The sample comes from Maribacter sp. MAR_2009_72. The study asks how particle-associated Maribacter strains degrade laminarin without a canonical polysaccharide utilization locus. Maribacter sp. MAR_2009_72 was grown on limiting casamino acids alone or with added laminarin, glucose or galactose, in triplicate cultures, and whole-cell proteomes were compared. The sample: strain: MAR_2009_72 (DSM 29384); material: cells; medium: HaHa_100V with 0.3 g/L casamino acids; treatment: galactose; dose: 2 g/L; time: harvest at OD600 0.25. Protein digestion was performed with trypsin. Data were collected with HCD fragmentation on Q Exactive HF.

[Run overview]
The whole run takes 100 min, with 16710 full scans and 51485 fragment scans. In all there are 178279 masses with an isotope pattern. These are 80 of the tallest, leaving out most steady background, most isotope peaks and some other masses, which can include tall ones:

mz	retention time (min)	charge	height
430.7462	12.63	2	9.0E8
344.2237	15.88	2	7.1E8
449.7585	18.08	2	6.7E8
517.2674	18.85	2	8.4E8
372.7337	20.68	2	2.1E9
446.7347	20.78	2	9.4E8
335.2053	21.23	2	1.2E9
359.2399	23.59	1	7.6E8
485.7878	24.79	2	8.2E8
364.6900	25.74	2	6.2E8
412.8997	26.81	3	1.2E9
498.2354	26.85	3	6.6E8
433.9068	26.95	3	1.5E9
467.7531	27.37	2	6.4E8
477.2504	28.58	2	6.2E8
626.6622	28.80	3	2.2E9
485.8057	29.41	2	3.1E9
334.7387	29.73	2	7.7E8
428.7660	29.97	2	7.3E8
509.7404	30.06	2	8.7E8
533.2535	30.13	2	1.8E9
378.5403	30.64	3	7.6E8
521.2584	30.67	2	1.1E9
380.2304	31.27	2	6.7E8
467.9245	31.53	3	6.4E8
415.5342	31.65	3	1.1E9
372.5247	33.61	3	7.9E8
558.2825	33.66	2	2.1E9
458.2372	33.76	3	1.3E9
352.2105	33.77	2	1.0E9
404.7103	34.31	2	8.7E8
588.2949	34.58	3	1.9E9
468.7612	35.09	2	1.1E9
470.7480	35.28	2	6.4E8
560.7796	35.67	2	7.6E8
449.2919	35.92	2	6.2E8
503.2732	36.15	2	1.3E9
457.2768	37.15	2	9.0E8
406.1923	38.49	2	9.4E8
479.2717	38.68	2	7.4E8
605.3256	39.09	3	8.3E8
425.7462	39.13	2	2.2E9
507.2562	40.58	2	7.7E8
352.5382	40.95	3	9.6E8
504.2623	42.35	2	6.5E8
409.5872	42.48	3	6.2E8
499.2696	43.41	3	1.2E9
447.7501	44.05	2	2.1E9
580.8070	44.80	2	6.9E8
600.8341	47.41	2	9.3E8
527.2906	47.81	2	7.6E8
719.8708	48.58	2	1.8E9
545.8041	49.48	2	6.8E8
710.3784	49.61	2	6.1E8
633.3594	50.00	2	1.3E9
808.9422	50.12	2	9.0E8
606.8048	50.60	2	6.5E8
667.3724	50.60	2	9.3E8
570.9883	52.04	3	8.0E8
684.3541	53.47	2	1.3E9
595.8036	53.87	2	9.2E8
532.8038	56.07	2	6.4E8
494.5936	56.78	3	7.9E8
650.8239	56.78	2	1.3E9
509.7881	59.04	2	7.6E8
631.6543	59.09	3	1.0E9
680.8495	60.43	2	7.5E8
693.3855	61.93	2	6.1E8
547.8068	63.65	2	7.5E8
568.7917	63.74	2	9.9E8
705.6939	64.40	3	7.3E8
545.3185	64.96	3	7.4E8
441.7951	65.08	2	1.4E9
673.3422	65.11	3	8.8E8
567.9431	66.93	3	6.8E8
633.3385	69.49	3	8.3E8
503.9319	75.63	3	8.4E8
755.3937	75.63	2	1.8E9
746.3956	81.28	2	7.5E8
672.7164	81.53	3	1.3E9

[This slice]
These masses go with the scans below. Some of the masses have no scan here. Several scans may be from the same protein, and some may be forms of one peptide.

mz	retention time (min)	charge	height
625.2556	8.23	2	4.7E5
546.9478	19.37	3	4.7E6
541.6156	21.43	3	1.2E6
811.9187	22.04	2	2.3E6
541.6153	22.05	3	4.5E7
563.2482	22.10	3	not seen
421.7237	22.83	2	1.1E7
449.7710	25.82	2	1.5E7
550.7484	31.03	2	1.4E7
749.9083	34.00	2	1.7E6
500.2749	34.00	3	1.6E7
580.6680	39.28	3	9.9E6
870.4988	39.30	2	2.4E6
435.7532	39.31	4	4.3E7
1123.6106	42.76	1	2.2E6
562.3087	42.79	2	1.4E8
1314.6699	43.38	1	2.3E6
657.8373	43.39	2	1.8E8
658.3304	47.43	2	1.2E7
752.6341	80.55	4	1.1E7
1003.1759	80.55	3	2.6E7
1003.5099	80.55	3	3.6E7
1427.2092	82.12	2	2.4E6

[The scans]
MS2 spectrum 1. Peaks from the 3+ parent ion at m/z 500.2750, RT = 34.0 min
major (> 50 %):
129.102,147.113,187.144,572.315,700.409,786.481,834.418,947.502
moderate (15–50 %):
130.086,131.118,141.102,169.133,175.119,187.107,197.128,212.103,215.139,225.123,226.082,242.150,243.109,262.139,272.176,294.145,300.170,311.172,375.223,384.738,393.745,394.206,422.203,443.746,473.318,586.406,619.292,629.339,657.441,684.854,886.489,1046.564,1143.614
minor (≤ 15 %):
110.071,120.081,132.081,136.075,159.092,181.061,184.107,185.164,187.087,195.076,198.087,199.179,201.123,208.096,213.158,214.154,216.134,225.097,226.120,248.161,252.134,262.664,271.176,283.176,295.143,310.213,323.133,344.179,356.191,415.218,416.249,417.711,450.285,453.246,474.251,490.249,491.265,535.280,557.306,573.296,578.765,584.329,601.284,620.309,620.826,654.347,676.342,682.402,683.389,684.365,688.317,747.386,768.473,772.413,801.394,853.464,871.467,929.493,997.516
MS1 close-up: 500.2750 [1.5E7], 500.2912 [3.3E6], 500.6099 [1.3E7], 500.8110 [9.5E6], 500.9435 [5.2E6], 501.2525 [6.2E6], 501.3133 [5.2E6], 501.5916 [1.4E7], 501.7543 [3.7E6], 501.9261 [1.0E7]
Peak identities: 147.113: y1 +K | 262.139: y2 +D | 375.223: y3 +L | 490.249: y4 +D | 619.292: y5 +E | 747.386: y6 +K | 834.418: y7 +S | 417.711: y7^2 | 947.502: y8 +I | 474.251: y8^2 | 1046.564: y9 +V | 1143.614: y10 +P | 572.315: y10^2 | 629.339: y11^2 +N | 242.150: b2 +IQ | 356.191: b3 +N | 453.246: b4 +P | 129.102: y1-H2O | 130.086: y1-NH3 | 601.284: y5-H2O | 929.493: y8-H2O | 620.826: y11-NH3^2 | 684.365: y12-H2O^2 | 684.854: y12-NH3^2 | 225.123: b2-NH3 | 535.280: b5-NH3 | 214.154: a2 | 310.213: internal PVI | 311.172: internal NPV
Candidate: IQNPVISKEDLDK
Conf.: firm
Competing matches: none found
Protein: Glutamate synthase (Ferredoxin) (SAMN05192545_0229, A0ABY0TZM4, Maribacter dokdonensis)

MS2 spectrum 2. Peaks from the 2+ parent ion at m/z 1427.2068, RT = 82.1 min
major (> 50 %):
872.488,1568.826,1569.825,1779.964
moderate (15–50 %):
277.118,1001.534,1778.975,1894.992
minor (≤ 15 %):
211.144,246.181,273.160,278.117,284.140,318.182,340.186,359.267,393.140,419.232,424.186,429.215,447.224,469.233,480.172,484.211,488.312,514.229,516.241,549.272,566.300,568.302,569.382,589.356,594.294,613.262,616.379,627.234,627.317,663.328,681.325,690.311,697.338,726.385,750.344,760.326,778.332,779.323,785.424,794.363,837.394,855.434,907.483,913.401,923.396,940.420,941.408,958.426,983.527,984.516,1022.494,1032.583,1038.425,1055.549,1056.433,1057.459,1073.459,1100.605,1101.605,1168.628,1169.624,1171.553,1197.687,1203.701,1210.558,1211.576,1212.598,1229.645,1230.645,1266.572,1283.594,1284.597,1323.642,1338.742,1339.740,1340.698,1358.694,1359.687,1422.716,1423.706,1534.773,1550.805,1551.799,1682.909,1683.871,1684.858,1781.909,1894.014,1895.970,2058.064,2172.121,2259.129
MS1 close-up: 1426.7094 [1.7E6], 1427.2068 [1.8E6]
Peak identities: 246.181: y2 +VK | 359.267: y3 +I | 488.312: y4 +E | 589.356: y5 +T | 872.488: y7 +PW | 1001.534: y8 +E | 1100.605: y9 +V | 1229.645: y10 +E | 1358.694: y11 +E | 1568.826: y13 +PI | 1778.975: y15 +PI | 1894.014: y16 +D | 318.182: b3 +GLF | 447.224: b4 +E | 594.294: b5 +F | 681.325: b6 +S | 958.426: b8 +NY | 1073.459: b9 +D | 1283.594: b11 +PI | 983.527: y8-H2O | 984.516: y8-NH3 | 1550.805: y13-H2O | 1551.799: y13-NH3 | 429.215: b4-H2O | 778.332: b7-NH3 | 940.420: b8-H2O | 941.408: b8-NH3 | 1056.433: b9-NH3 | 1266.572: b11-NH3 | 419.232: a4 | 566.300: a5 | 340.186: internal PIE | 393.140: internal NYD | 424.186: internal FEF | 469.233: internal PIEE | 480.172: internal SNYD | 514.229: internal EPWT | 568.302: internal PIEEV | 627.317: internal PWTEI | 697.338: internal PIEEVE | 726.385: internal PWTEIV | 1101.605: y9 M+1 | 1230.645: y10 M+1 | 1284.597: b11 M+1 | 1359.687: y11 M+1 | 1569.825: y13 M+1 | 1779.964: y15 M+1
Candidate: GLFEFSNYDPIPIEEVEPWTEIVK picked at isotope +2
Conf.: tentative
Competing matches: GLFEFSNYDPIPLEEVEPWTEIVK picked at isotope +2 (tentative)
The sequence fits with Ile and with Leu.
Protein: Glutamate synthase (Ferredoxin) (SAMN05192545_0229, A0ABY0TZM4, Maribacter dokdonensis)

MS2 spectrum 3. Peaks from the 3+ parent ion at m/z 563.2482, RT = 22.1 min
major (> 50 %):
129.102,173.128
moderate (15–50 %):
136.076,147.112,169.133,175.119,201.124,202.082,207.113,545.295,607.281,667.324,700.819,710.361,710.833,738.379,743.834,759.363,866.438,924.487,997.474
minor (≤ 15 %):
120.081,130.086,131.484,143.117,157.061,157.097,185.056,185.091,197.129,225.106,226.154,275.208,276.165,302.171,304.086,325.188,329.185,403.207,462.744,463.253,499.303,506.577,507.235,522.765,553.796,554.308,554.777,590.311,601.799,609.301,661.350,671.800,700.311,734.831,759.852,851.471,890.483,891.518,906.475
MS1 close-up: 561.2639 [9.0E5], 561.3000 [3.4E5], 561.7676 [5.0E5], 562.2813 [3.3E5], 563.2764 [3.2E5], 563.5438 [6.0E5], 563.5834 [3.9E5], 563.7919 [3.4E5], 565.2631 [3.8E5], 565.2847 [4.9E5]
Peak identities: 147.112: y1 +K | 607.281: y10^2 | 671.800: y11^2 +E | 700.311: y12^2 +G | 743.834: y13^2 +S | 202.082: b2 +SN | 129.102: y1-H2O | 130.086: y1-NH3 | 710.361: y5-NH3 | 734.831: y13-H2O^2 | 185.056: b2-NH3 | 120.081: immonium F | 136.076: immonium Y
Candidate: SNSGEGGEDQNRFYK
Conf.: good
Competing matches: none found
Protein: Glutamate synthase (Ferredoxin) (SAMN05192545_0229, A0ABY0TZM4, Maribacter dokdonensis)

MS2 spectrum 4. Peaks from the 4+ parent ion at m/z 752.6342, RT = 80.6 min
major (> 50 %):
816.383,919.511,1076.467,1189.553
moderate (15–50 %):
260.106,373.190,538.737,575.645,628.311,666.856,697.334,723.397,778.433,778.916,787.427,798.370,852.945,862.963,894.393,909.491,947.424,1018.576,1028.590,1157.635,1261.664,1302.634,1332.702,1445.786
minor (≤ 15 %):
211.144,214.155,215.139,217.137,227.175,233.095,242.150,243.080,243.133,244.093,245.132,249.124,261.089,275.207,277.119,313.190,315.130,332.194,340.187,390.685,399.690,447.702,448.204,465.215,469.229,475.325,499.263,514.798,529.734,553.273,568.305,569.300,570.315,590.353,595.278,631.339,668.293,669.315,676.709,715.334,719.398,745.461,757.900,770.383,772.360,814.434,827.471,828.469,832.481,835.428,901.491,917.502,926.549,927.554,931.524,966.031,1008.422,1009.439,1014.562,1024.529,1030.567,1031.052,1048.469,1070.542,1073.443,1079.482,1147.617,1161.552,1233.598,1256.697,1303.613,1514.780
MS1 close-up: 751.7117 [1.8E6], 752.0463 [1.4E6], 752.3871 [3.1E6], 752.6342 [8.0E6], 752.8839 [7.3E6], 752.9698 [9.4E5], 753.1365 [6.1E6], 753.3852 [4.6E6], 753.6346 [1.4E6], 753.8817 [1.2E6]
Peak identities: 275.207: y2 +KK | 475.325: y4 +SI | 590.353: y5 +D | 719.398: y6 +E | 832.481: y7 +L | 919.511: y8 +S | 1018.576: y9 +V | 1147.617: y10 +E | 1261.664: y11 +N | 631.339: y11^2 | 1332.702: y12 +A | 666.856: y12^2 | 1445.786: y13 +L | 723.397: y13^2 | 787.427: y14^2 +Q | 852.945: y15^2 +M | 909.491: y16^2 +L | 966.031: y17^2 +L | 1030.567: y18^2 +E | 499.263: b4 | 628.311: b5 +E | 715.334: b6 +S | 816.383: b7 +T | 947.424: b8 +M | 1076.467: b9 +E | 538.737: b9^2 | 1189.553: b10 +L | 595.278: b10^2 | 1302.634: b11 +L | 901.491: y8-H2O | 778.433: y14-H2O^2 | 778.916: y14-NH3^2 | 1303.613: y23-NH3^2 | 697.334: b6-H2O | 798.370: b7-H2O | 399.690: b7-H2O^2 | 465.215: b8-H2O^2 | 529.734: b9-H2O^2 | 772.360: b13-H2O^2 | 1048.469: a9 | 1161.552: a10 | 214.155: internal QL-CO | 215.139: internal EL-CO | 217.137: internal LM-CO | 227.175: internal LL | 233.095: internal TM | 242.150: internal QL | 243.080: internal ME-H2O | 243.133: internal EL | 244.093: internal NE | 245.132: internal LM | 260.106: internal MQ | 261.089: internal ME | 313.190: internal QLA | 315.130: internal ANE | 373.190: internal LMQ
Candidate: NRIDESTMELLMQLANEVSLEDSIKK picked at isotope +1
Conf.: good
Competing matches: none found

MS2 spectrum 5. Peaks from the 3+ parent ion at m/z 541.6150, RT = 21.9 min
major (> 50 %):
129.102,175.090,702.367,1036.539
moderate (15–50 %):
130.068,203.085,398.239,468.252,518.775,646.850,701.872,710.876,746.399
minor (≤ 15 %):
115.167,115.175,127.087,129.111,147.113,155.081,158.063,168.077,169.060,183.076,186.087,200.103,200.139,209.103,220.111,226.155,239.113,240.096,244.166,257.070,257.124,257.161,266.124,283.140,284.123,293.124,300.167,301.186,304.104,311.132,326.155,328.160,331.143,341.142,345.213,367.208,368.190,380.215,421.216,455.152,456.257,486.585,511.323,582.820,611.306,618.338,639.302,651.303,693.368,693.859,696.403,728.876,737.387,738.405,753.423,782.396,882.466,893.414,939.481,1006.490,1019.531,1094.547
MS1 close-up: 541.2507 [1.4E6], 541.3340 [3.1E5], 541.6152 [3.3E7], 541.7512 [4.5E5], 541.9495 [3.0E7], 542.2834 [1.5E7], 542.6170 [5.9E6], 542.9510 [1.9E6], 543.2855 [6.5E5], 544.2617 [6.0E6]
Peak identities: 147.113: y1 +K | 244.166: y2 +P | 301.186: y3 +G | 398.239: y4 +P | 511.323: y5 +L | 696.403: y7 +GQ | 753.423: y8 +G | 882.466: y9 +E | 939.481: y10 +G | 1036.539: y11 +P | 518.775: y11^2 | 582.820: y12^2 +K | 618.338: y13^2 +A | 646.850: y14^2 +G | 710.876: y15^2 +Q | 746.399: y16^2 +A | 203.085: b2 +MA | 331.143: b3 +Q | 129.102: y1-H2O | 226.155: y2-H2O | 701.872: y15-H2O^2 | 702.367: y15-NH3^2 | 737.387: y16-H2O^2 | 175.090: a2 | 127.087: internal PG-CO | 155.081: internal PG | 186.087: internal QG | 200.103: internal AQ | 200.139: internal AK | 257.124: internal AQG | 257.161: internal GAK | 284.123: internal PGE | 328.160: internal AQGA | 341.142: internal PGEG
Candidate: MAQGAKPGEGGQLPGPK
Conf.: firm
Competing matches: none found
Protein: Glutamate synthase (Ferredoxin) (SAMN05192545_0229, A0ABY0TZM4, Maribacter dokdonensis)

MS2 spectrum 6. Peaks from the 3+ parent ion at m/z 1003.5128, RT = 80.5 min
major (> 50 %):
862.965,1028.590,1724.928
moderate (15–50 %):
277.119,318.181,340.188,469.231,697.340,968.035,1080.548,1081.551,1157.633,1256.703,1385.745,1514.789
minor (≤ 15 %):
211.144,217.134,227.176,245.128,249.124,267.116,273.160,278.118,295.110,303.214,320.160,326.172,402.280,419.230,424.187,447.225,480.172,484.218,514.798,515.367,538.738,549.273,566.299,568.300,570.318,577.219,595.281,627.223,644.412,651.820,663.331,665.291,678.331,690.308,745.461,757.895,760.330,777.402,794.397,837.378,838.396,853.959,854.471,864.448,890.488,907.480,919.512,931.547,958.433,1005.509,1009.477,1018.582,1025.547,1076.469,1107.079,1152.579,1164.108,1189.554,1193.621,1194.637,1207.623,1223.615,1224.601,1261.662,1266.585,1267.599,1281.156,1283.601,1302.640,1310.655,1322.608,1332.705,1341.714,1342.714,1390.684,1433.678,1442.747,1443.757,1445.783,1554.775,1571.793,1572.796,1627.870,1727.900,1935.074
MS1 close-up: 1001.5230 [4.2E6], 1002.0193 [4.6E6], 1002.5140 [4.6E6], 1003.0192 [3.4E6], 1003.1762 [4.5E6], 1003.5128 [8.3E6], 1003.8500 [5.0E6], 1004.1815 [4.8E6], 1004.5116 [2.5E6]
Peak identities: 303.214: y2 +KR | 402.280: y3 +V | 515.367: y4 +I | 644.412: y5 +E | 745.461: y6 +T | 931.547: y7 +W | 1028.590: y8 +P | 514.798: y8^2 | 1157.633: y9 +E | 1256.703: y10 +V | 1385.745: y11 +E | 1514.789: y12 +E | 757.895: y12^2 | 1627.870: y13 +I | 1724.928: y14 +P | 862.965: y14^2 | 919.512: y15^2 +I | 1935.074: y16 +P | 968.035: y16^2 | 1025.547: y17^2 +D | 1107.079: y18^2 +Y | 1164.108: y19^2 +N | 1207.623: y20^2 +S | 1281.156: y21^2 +F | 318.181: b3 +GLF | 447.225: b4 +E | 958.433: b8 | 1283.601: b11 +DPI | 570.318: y9-H2O^2 | 853.959: y14-H2O^2 | 419.230: a4 | 211.144: internal PI | 249.124: internal FE-CO | 277.119: internal FE | 326.172: internal DPI | 340.188: internal PIE | 424.187: internal FEF | 469.231: internal PIEE | 480.172: internal SNYD | 568.300: internal PIEEV | 697.340: internal PIEEVE
Candidate: GLFEFSNYDPIPIEEVEPWTEIVKR picked at isotope +1
Conf.: tentative
Competing matches: GLFEFSNYDPIPLEEVEPWTEIVKR picked at isotope +1 (tentative)
The sequence fits with Ile and with Leu.
Protein: Glutamate synthase (Ferredoxin) (SAMN05192545_0229, A0ABY0TZM4, Maribacter dokdonensis)

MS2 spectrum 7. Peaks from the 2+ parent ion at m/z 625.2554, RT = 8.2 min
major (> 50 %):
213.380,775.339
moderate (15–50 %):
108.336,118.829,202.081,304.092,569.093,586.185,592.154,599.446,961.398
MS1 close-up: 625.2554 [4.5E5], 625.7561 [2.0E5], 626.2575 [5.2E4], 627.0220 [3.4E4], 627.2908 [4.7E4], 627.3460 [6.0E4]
Peak identities: 775.339: y7 | 961.398: y9 +GE | 202.081: b2 +SN
Candidate: SNSGEGGEDQNR
Conf.: good
Competing matches: none found
Protein: Glutamate synthase (Ferredoxin) (SAMN05192545_0229, A0ABY0TZM4, Maribacter dokdonensis)

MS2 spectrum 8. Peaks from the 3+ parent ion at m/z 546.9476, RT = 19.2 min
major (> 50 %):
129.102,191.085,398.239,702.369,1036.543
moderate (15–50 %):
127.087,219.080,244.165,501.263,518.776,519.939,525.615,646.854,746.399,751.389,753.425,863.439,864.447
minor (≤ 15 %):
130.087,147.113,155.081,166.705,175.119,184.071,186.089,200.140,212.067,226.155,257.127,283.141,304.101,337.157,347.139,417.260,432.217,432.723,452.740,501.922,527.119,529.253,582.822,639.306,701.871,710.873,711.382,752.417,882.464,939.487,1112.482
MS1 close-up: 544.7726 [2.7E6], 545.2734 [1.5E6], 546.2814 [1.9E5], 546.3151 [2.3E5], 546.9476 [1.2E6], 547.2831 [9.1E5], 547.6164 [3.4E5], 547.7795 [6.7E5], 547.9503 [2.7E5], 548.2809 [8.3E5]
Compared with scan 5, this peptide measures about 16.00 Da heavier. Recurring here: scan 5's y9, y10, y11, y11^2, y12^2, y14^2, y15^2 and y16^2. Shifted by that mass: scan 5's b2 to 219.080, b3 to 347.139.
Peak identities: 147.113: y1 +K | 244.165: y2 +P | 398.239: y4 +PG | 753.425: y8 | 882.464: y9 +E | 939.487: y10 +G | 1036.543: y11 +P | 518.776: y11^2 | 582.822: y12^2 +K | 646.854: y14^2 +GA | 710.873: y15^2 +Q | 746.399: y16^2 +A | 219.080: b2 +M(+15.99)A | 347.139: b3 +Q | 129.102: y1-H2O | 130.087: y1-NH3 | 226.155: y2-H2O | 864.447: y9-H2O | 701.871: y15-H2O^2 | 702.369: y15-NH3^2 | 155.081: b2-CH4SO | 283.141: b3-CH4SO | 191.085: a2 | 525.615: prec-CH4SO^3 | 186.089: internal QG | 200.140: internal AK | 711.382: y15^2 M+1
Candidate: M(+15.99)AQGAKPGEGGQLPGPK
Conf.: firm
Competing matches: none found
Protein: Glutamate synthase (Ferredoxin) (SAMN05192545_0229, A0ABY0TZM4, Maribacter dokdonensis)

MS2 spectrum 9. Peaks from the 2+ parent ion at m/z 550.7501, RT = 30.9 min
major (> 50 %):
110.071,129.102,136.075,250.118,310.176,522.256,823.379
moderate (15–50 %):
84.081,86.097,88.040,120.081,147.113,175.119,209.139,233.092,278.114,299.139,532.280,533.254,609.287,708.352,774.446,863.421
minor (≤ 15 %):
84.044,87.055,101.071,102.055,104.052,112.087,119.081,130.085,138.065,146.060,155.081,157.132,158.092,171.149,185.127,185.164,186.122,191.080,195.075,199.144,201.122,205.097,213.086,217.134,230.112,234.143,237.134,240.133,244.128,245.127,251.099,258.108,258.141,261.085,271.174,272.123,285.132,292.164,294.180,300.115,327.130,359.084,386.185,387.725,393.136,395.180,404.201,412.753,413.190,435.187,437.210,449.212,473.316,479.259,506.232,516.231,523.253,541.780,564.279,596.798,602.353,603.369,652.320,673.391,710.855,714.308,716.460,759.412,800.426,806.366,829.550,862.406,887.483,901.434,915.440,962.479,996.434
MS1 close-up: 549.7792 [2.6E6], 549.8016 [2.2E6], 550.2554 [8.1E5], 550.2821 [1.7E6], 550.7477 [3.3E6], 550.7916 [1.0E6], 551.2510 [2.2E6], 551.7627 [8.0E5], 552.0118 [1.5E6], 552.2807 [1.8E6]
Peak identities: 147.113: y1 +K | 310.176: y2 +Y | 522.256: y4 +PD | 609.287: y5 +S | 708.352: y6 +V | 823.379: y7 +D | 278.114: b2 +NY | 393.136: b3 +D | 129.102: y1-H2O | 130.085: y1-NH3 | 292.164: y2-H2O | 806.366: y7-NH3 | 261.085: b2-NH3 | 87.055: a1 | 250.118: a2 | 84.081: immonium K-NH3 | 88.040: immonium D | 136.075: immonium Y
Candidate: NYDVSPDYK
Conf.: firm
Competing matches: none found
Protein: Glutamate synthase (Ferredoxin) (SAMN05192545_0229, A0ABY0TZM4, Maribacter dokdonensis)

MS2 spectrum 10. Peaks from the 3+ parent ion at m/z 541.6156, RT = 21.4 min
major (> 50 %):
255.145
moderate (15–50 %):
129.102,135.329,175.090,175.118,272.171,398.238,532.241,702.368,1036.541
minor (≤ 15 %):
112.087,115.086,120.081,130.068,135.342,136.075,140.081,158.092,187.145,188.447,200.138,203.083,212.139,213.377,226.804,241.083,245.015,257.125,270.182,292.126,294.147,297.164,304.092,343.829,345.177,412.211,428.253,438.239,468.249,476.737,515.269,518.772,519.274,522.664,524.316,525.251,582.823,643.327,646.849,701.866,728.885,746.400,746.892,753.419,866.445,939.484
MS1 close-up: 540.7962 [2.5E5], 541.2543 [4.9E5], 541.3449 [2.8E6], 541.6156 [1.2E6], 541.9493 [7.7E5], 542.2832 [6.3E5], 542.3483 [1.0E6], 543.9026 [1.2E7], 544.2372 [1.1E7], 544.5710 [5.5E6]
Same precursor as scan 5. The peaks in common include scan 5's y4, y8, y10, y11, y11^2, y12^2, y14^2 and y16^2.
Peak identities: 398.238: y4 | 753.419: y8 | 939.484: y10 +GE | 1036.541: y11 +P | 518.772: y11^2 | 582.823: y12^2 +K | 646.849: y14^2 +GA | 746.400: y16^2 +AQ | 203.083: b2 +MA | 294.147: b6^2 | 129.102: y1-H2O | 701.866: y15-H2O^2 | 702.368: y15-NH3^2 | 175.090: a2 | 257.125: internal AQG | 519.274: y11^2 M+1
Candidate: MAQGAKPGEGGQLPGPK
Conf.: firm
Competing matches: none found
Protein: Glutamate synthase (Ferredoxin) (SAMN05192545_0229, A0ABY0TZM4, Maribacter dokdonensis)

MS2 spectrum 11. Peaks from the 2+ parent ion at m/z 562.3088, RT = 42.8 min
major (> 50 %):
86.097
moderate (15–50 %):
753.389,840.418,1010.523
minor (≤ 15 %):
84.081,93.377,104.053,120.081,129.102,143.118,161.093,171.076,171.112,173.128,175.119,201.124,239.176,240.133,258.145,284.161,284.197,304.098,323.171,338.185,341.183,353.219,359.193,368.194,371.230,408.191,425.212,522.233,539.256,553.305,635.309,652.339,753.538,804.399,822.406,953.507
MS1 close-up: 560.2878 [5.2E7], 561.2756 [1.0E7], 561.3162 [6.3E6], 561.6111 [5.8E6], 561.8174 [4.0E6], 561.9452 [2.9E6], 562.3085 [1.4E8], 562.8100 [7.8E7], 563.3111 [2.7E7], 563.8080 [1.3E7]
Peak identities: 175.119: y1 +R | 338.185: y2 +Y | 425.212: y3 +S | 539.256: y4 +N | 652.339: y5 +L | 753.389: y6 +T | 840.418: y7 +S | 953.507: y8 +I | 1010.523: y9 +G | 171.112: b2 +IG | 284.197: b3 +I | 371.230: b4 +S | 408.191: y3-NH3 | 522.233: y4-NH3 | 635.309: y5-NH3 | 368.194: y6-H2O^2 | 822.406: y7-H2O | 353.219: b4-H2O | 143.118: a2 | 553.305: prec-H2O^2 | 173.128: internal IS-CO | 201.124: internal IS | 240.133: internal GIS-H2O | 258.145: internal GIS | 359.193: internal GIST | 86.097: immonium L/I
Candidate: IGISTLNSYR
Conf.: firm
Competing matches: none found
Protein: Glutamate synthase (Ferredoxin) (SAMN05192545_0229, A0ABY0TZM4, Maribacter dokdonensis)

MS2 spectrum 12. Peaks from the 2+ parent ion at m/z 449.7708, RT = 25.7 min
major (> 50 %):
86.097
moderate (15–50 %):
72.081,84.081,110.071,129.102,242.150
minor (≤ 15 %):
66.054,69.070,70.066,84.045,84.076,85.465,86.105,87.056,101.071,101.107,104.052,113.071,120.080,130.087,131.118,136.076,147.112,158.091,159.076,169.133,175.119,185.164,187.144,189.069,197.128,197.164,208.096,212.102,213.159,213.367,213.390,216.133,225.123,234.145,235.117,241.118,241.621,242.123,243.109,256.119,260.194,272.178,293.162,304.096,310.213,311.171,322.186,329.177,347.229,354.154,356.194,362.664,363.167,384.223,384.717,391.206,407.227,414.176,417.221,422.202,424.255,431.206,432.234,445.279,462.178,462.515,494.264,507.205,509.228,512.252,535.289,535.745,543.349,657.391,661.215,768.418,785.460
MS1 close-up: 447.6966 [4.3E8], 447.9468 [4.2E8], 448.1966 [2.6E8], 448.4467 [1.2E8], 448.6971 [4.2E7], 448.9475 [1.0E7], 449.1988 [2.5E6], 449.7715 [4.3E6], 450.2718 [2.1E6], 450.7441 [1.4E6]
Against scan 1, this peptide measures about 600.28 Da lighter. Recurring here: that scan's b2, b3 and y1. Moved by the same mass, divided by the ion's charge: that scan's y7 to 234.145 (y2 here), y8 to 347.229 (y3 here), y10 to 543.349 (y5 here), y10^2 to 272.178 (y5^2 here).
Peak identities: 147.112: y1 +K | 234.145: y2 +S | 347.229: y3 +I | 543.349: y5 +PV | 272.178: y5^2 | 657.391: y6 +N | 785.460: y7 +Q | 242.150: b2 +IQ | 356.194: b3 +N | 129.102: y1-H2O | 130.087: y1-NH3 | 216.133: y2-H2O | 768.418: y7-NH3 | 384.223: y7-H2O^2 | 384.717: y7-NH3^2 | 225.123: b2-NH3 | 535.289: b5-NH3 | 169.133: internal PV-CO | 185.164: internal VI-CO | 197.128: internal PV | 212.102: internal NP | 213.159: internal VI | 243.109: internal QN | 310.213: internal PVI | 311.171: internal NPV | 424.255: internal NPVI | 70.066: immonium P | 72.081: immonium V | 84.045: immonium Q-NH3 | 84.081: immonium K-NH3 | 86.097: immonium L/I | 87.056: immonium N | 101.071: immonium Q | 101.107: immonium K
Candidate: IQNPVISK
Conf.: firm
Competing matches: none found
Protein: Glutamate synthase (Ferredoxin) (SAMN05192545_0229, A0ABY0TZM4, Maribacter dokdonensis)

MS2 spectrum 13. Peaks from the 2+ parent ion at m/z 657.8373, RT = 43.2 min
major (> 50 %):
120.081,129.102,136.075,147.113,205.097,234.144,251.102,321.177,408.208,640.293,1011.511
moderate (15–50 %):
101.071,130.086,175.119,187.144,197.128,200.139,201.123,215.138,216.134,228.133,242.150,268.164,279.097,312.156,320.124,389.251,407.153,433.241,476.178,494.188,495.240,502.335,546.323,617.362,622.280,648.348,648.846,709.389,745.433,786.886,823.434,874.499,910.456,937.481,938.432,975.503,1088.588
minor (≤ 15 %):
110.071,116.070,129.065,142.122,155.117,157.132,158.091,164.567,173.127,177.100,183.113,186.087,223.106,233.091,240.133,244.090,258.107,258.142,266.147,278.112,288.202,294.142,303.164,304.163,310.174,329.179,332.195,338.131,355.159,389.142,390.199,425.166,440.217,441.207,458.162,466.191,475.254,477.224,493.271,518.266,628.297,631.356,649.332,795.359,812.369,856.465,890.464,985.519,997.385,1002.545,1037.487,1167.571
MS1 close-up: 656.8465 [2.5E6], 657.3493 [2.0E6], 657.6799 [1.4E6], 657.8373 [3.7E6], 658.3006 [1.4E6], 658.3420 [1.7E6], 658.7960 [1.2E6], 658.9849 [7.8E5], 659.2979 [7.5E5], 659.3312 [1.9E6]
Peak identities: 147.113: y1 +K | 332.195: y3 +NA | 433.241: y4 +T | 546.323: y5 +L | 709.389: y6 +Y | 823.434: y7 +N | 910.456: y8 +S | 1011.511: y9 +T | 205.097: b2 +FG | 304.163: b3 +V | 129.102: y1-H2O | 130.086: y1-NH3 | 200.139: y2-H2O | 201.123: y2-NH3 | 177.100: a2 | 649.332: prec-NH3^2 | 329.179: internal LTN | 466.191: internal TSNY | 120.081: immonium F | 136.075: immonium Y
Candidate: FGVTSNYLTNAK
Conf.: firm
Competing matches: none found
Protein: Glutamate synthase (Ferredoxin) (SAMN05192545_0229, A0ABY0TZM4, Maribacter dokdonensis)

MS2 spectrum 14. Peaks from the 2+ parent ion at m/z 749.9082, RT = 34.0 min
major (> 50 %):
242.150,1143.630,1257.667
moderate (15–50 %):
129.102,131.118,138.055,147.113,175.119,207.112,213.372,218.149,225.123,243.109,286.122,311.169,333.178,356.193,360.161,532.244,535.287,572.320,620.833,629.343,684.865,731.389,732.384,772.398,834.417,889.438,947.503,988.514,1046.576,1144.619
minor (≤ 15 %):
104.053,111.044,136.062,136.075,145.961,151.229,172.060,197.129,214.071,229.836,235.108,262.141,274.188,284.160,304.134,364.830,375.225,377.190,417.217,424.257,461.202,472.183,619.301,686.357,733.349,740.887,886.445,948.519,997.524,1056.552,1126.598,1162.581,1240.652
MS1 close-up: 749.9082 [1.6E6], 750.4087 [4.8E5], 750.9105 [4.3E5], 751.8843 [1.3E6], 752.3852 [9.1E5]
The same neutral mass as scan 1, in a different charge state and at about the same time. The peaks in common include scan 1's y3, y5, y7, y8, y9, y10, y10^2 and y11^2.
Peak identities: 147.113: y1 +K | 262.141: y2 +D | 375.225: y3 +L | 619.301: y5 +ED | 834.417: y7 +SK | 947.503: y8 +I | 1046.576: y9 +V | 1143.630: y10 +P | 572.320: y10^2 | 1257.667: y11 +N | 629.343: y11^2 | 242.150: b2 +IQ | 356.193: b3 +N | 129.102: y1-H2O | 1126.598: y10-NH3 | 1240.652: y11-NH3 | 620.833: y11-NH3^2 | 684.865: y12-NH3^2 | 225.123: b2-NH3 | 535.287: b5-NH3 | 197.129: internal PV | 243.109: internal QN | 424.257: internal NPVI
Candidate: IQNPVISKEDLDK
Conf.: firm
Competing matches: none found
Protein: Glutamate synthase (Ferredoxin) (SAMN05192545_0229, A0ABY0TZM4, Maribacter dokdonensis)

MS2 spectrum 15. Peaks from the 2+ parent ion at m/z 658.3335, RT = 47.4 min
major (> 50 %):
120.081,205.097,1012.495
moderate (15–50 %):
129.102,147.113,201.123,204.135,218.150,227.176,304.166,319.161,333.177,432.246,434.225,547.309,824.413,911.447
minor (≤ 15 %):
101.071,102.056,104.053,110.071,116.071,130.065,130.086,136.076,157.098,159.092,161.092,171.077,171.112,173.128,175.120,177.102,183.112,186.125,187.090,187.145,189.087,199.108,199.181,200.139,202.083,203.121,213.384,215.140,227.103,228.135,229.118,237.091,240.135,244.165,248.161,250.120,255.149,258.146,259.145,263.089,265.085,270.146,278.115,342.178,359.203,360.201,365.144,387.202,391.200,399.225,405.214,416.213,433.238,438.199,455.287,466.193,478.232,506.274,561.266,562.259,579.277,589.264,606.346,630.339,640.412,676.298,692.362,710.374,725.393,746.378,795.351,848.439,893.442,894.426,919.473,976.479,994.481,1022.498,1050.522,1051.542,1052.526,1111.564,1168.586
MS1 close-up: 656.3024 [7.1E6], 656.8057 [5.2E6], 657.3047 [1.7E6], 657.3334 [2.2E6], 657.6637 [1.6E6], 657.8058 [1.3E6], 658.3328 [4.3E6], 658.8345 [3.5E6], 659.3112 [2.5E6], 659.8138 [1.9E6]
Against scan 13, this peptide measures about 0.99 Da heavier. Shared peaks include that scan's b2, b3 and y1. Moved by the same mass: scan 13's y4 to 434.225, y5 to 547.309, y6 to 710.374, y7 to 824.413, y8 to 911.447.
Peak identities: 147.113: y1 +K | 218.150: y2 +A | 333.177: y3 +N(+0.98) | 434.225: y4 +T | 547.309: y5 +L | 710.374: y6 +Y | 824.413: y7 +N | 911.447: y8 +S | 1012.495: y9 +T | 1111.564: y10 +V | 1168.586: y11 +G | 205.097: b2 +FG | 304.166: b3 +V | 405.214: b4 +T | 129.102: y1-H2O | 130.086: y1-NH3 | 200.139: y2-H2O | 201.123: y2-NH3 | 416.213: y4-H2O | 692.362: y6-H2O | 893.442: y8-H2O | 894.426: y8-NH3 | 994.481: y9-H2O | 187.090: b2-H2O | 387.202: b4-H2O | 589.264: b6-NH3 | 177.102: a2 | 157.098: internal GV | 161.092: internal TS-CO | 171.077: internal TS-H2O | 187.145: internal LT-CO | 189.087: internal TS | 202.083: internal SN | 215.140: internal LT | 240.135: internal GVT-H2O | 250.120: internal NY-CO | 258.146: internal GVT | 278.115: internal NY | 365.144: internal SNY | 391.200: internal NYL | 466.193: internal TSNY | 478.232: internal SNYL | 120.081: immonium F | 136.076: immonium Y
Candidate: FGVTSNYLTN(+0.98)AK
Conf.: firm
Competing matches: none found
Protein: Glutamate synthase (Ferredoxin) (SAMN05192545_0229, A0ABY0TZM4, Maribacter dokdonensis)

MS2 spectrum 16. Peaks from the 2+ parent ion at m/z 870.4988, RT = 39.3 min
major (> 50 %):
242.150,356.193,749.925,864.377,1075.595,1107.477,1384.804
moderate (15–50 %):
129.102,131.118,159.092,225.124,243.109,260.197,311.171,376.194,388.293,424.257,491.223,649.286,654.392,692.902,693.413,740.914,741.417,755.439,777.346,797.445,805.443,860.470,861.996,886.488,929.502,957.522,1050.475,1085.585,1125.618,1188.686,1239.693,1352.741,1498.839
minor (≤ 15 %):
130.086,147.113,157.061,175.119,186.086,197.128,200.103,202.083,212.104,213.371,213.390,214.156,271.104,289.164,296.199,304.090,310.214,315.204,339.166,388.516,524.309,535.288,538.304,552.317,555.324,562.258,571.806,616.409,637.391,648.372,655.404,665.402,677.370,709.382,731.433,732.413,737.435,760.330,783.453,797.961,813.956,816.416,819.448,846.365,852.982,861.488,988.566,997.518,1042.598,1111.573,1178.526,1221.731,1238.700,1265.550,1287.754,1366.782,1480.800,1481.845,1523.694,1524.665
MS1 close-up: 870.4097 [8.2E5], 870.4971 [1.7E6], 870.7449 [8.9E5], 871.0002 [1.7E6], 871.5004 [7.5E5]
Compared with scan 1, this peptide measures about 241.18 Da heavier. The peaks in common include that scan's b2, b3 and y1. Moved by the same mass: scan 1's y3 to 616.409 (y5 here), y4 to 731.433 (y6 here), y5 to 860.470 (y7 here), y6 to 988.566 (y8 here), y7 to 1075.595 (y9 here).
Peak identities: 147.113: y1 +K | 260.197: y2 +I | 388.293: y3 +K | 616.409: y5 +LD | 731.433: y6 +D | 860.470: y7 +E | 988.566: y8 +K | 1075.595: y9 +S | 538.304: y9^2 | 1188.686: y10 +I | 1287.754: y11 +V | 1384.804: y12 +P | 692.902: y12^2 | 1498.839: y13 +N | 749.925: y13^2 | 813.956: y14^2 +Q | 242.150: b2 +IQ | 356.193: b3 +N | 552.317: b5 +PV | 665.402: b6 +I | 1480.800: b13 | 740.914: b13^2 | 797.445: b14^2 +I | 129.102: y1-H2O | 130.086: y1-NH3 | 1366.782: y12-H2O | 741.417: y13-NH3^2 | 805.443: y14-NH3^2 | 225.124: b2-NH3 | 339.166: b3-NH3 | 535.288: b5-NH3 | 648.372: b6-NH3 | 214.156: a2 | 861.488: prec-H2O^2 | 861.996: prec-NH3^2 | 197.128: internal PV | 212.104: internal NP | 243.109: internal QN | 310.214: internal PVI | 311.171: internal NPV | 424.257: internal NPVI
Candidate: IQNPVISKEDLDKIK
Conf.: firm
Competing matches: none found
Protein: Glutamate synthase (Ferredoxin) (SAMN05192545_0229, A0ABY0TZM4, Maribacter dokdonensis)

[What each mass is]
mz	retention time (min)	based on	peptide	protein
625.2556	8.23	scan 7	SNSGEGGEDQNR	Glutamate synthase (Ferredoxin) (A0ABY0TZM4)
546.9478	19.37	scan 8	M(+15.99)AQGAKPGEGGQLPGPK	Glutamate synthase (Ferredoxin) (A0ABY0TZM4)
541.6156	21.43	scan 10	MAQGAKPGEGGQLPGPK	Glutamate synthase (Ferredoxin) (A0ABY0TZM4)
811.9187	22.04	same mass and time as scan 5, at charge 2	MAQGAKPGEGGQLPGPK	Glutamate synthase (Ferredoxin) (A0ABY0TZM4)
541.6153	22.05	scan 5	MAQGAKPGEGGQLPGPK	Glutamate synthase (Ferredoxin) (A0ABY0TZM4)
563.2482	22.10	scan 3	SNSGEGGEDQNRFYK	Glutamate synthase (Ferredoxin) (A0ABY0TZM4)
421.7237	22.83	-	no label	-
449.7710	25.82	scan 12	IQNPVISK	Glutamate synthase (Ferredoxin) (A0ABY0TZM4)
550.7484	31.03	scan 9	NYDVSPDYK	Glutamate synthase (Ferredoxin) (A0ABY0TZM4)
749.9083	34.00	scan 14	IQNPVISKEDLDK	Glutamate synthase (Ferredoxin) (A0ABY0TZM4)
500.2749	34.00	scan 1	IQNPVISKEDLDK	Glutamate synthase (Ferredoxin) (A0ABY0TZM4)
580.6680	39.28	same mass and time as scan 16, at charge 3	IQNPVISKEDLDKIK	Glutamate synthase (Ferredoxin) (A0ABY0TZM4)
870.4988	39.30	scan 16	IQNPVISKEDLDKIK	Glutamate synthase (Ferredoxin) (A0ABY0TZM4)
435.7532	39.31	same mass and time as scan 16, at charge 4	IQNPVISKEDLDKIK	Glutamate synthase (Ferredoxin) (A0ABY0TZM4)
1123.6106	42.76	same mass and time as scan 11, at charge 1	IGISTLNSYR	Glutamate synthase (Ferredoxin) (A0ABY0TZM4)
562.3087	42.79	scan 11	IGISTLNSYR	Glutamate synthase (Ferredoxin) (A0ABY0TZM4)
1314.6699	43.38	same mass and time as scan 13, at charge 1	FGVTSNYLTNAK	Glutamate synthase (Ferredoxin) (A0ABY0TZM4)
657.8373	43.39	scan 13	FGVTSNYLTNAK	Glutamate synthase (Ferredoxin) (A0ABY0TZM4)
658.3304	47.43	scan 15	FGVTSNYLTN(+0.98)AK	Glutamate synthase (Ferredoxin) (A0ABY0TZM4)
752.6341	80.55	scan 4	NRIDESTMELLMQLANEVSLEDSIKK picked at isotope +1	-
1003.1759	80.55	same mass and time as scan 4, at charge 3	NRIDESTMELLMQLANEVSLEDSIKK picked at isotope +1	-
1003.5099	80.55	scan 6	GLFEFSNYDPIPIEEVEPWTEIVKR picked at isotope +1 (I or L uncertain)	Glutamate synthase (Ferredoxin) (A0ABY0TZM4)
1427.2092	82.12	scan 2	GLFEFSNYDPIPIEEVEPWTEIVK picked at isotope +2 (I or L uncertain)	Glutamate synthase (Ferredoxin) (A0ABY0TZM4)

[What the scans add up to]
- Scans 1, 2, 3, 5, 6, 7, 8, 9, 10, 11, 12, 13, 14, 15 and 16: 11 peptides of Glutamate synthase (Ferredoxin) (SAMN05192545_0229, A0ABY0TZM4, Maribacter dokdonensis). These scans cover residues 560-583, 729-738, 851-875, 905-919, 938-949 and 955-971 of its 1502 residues.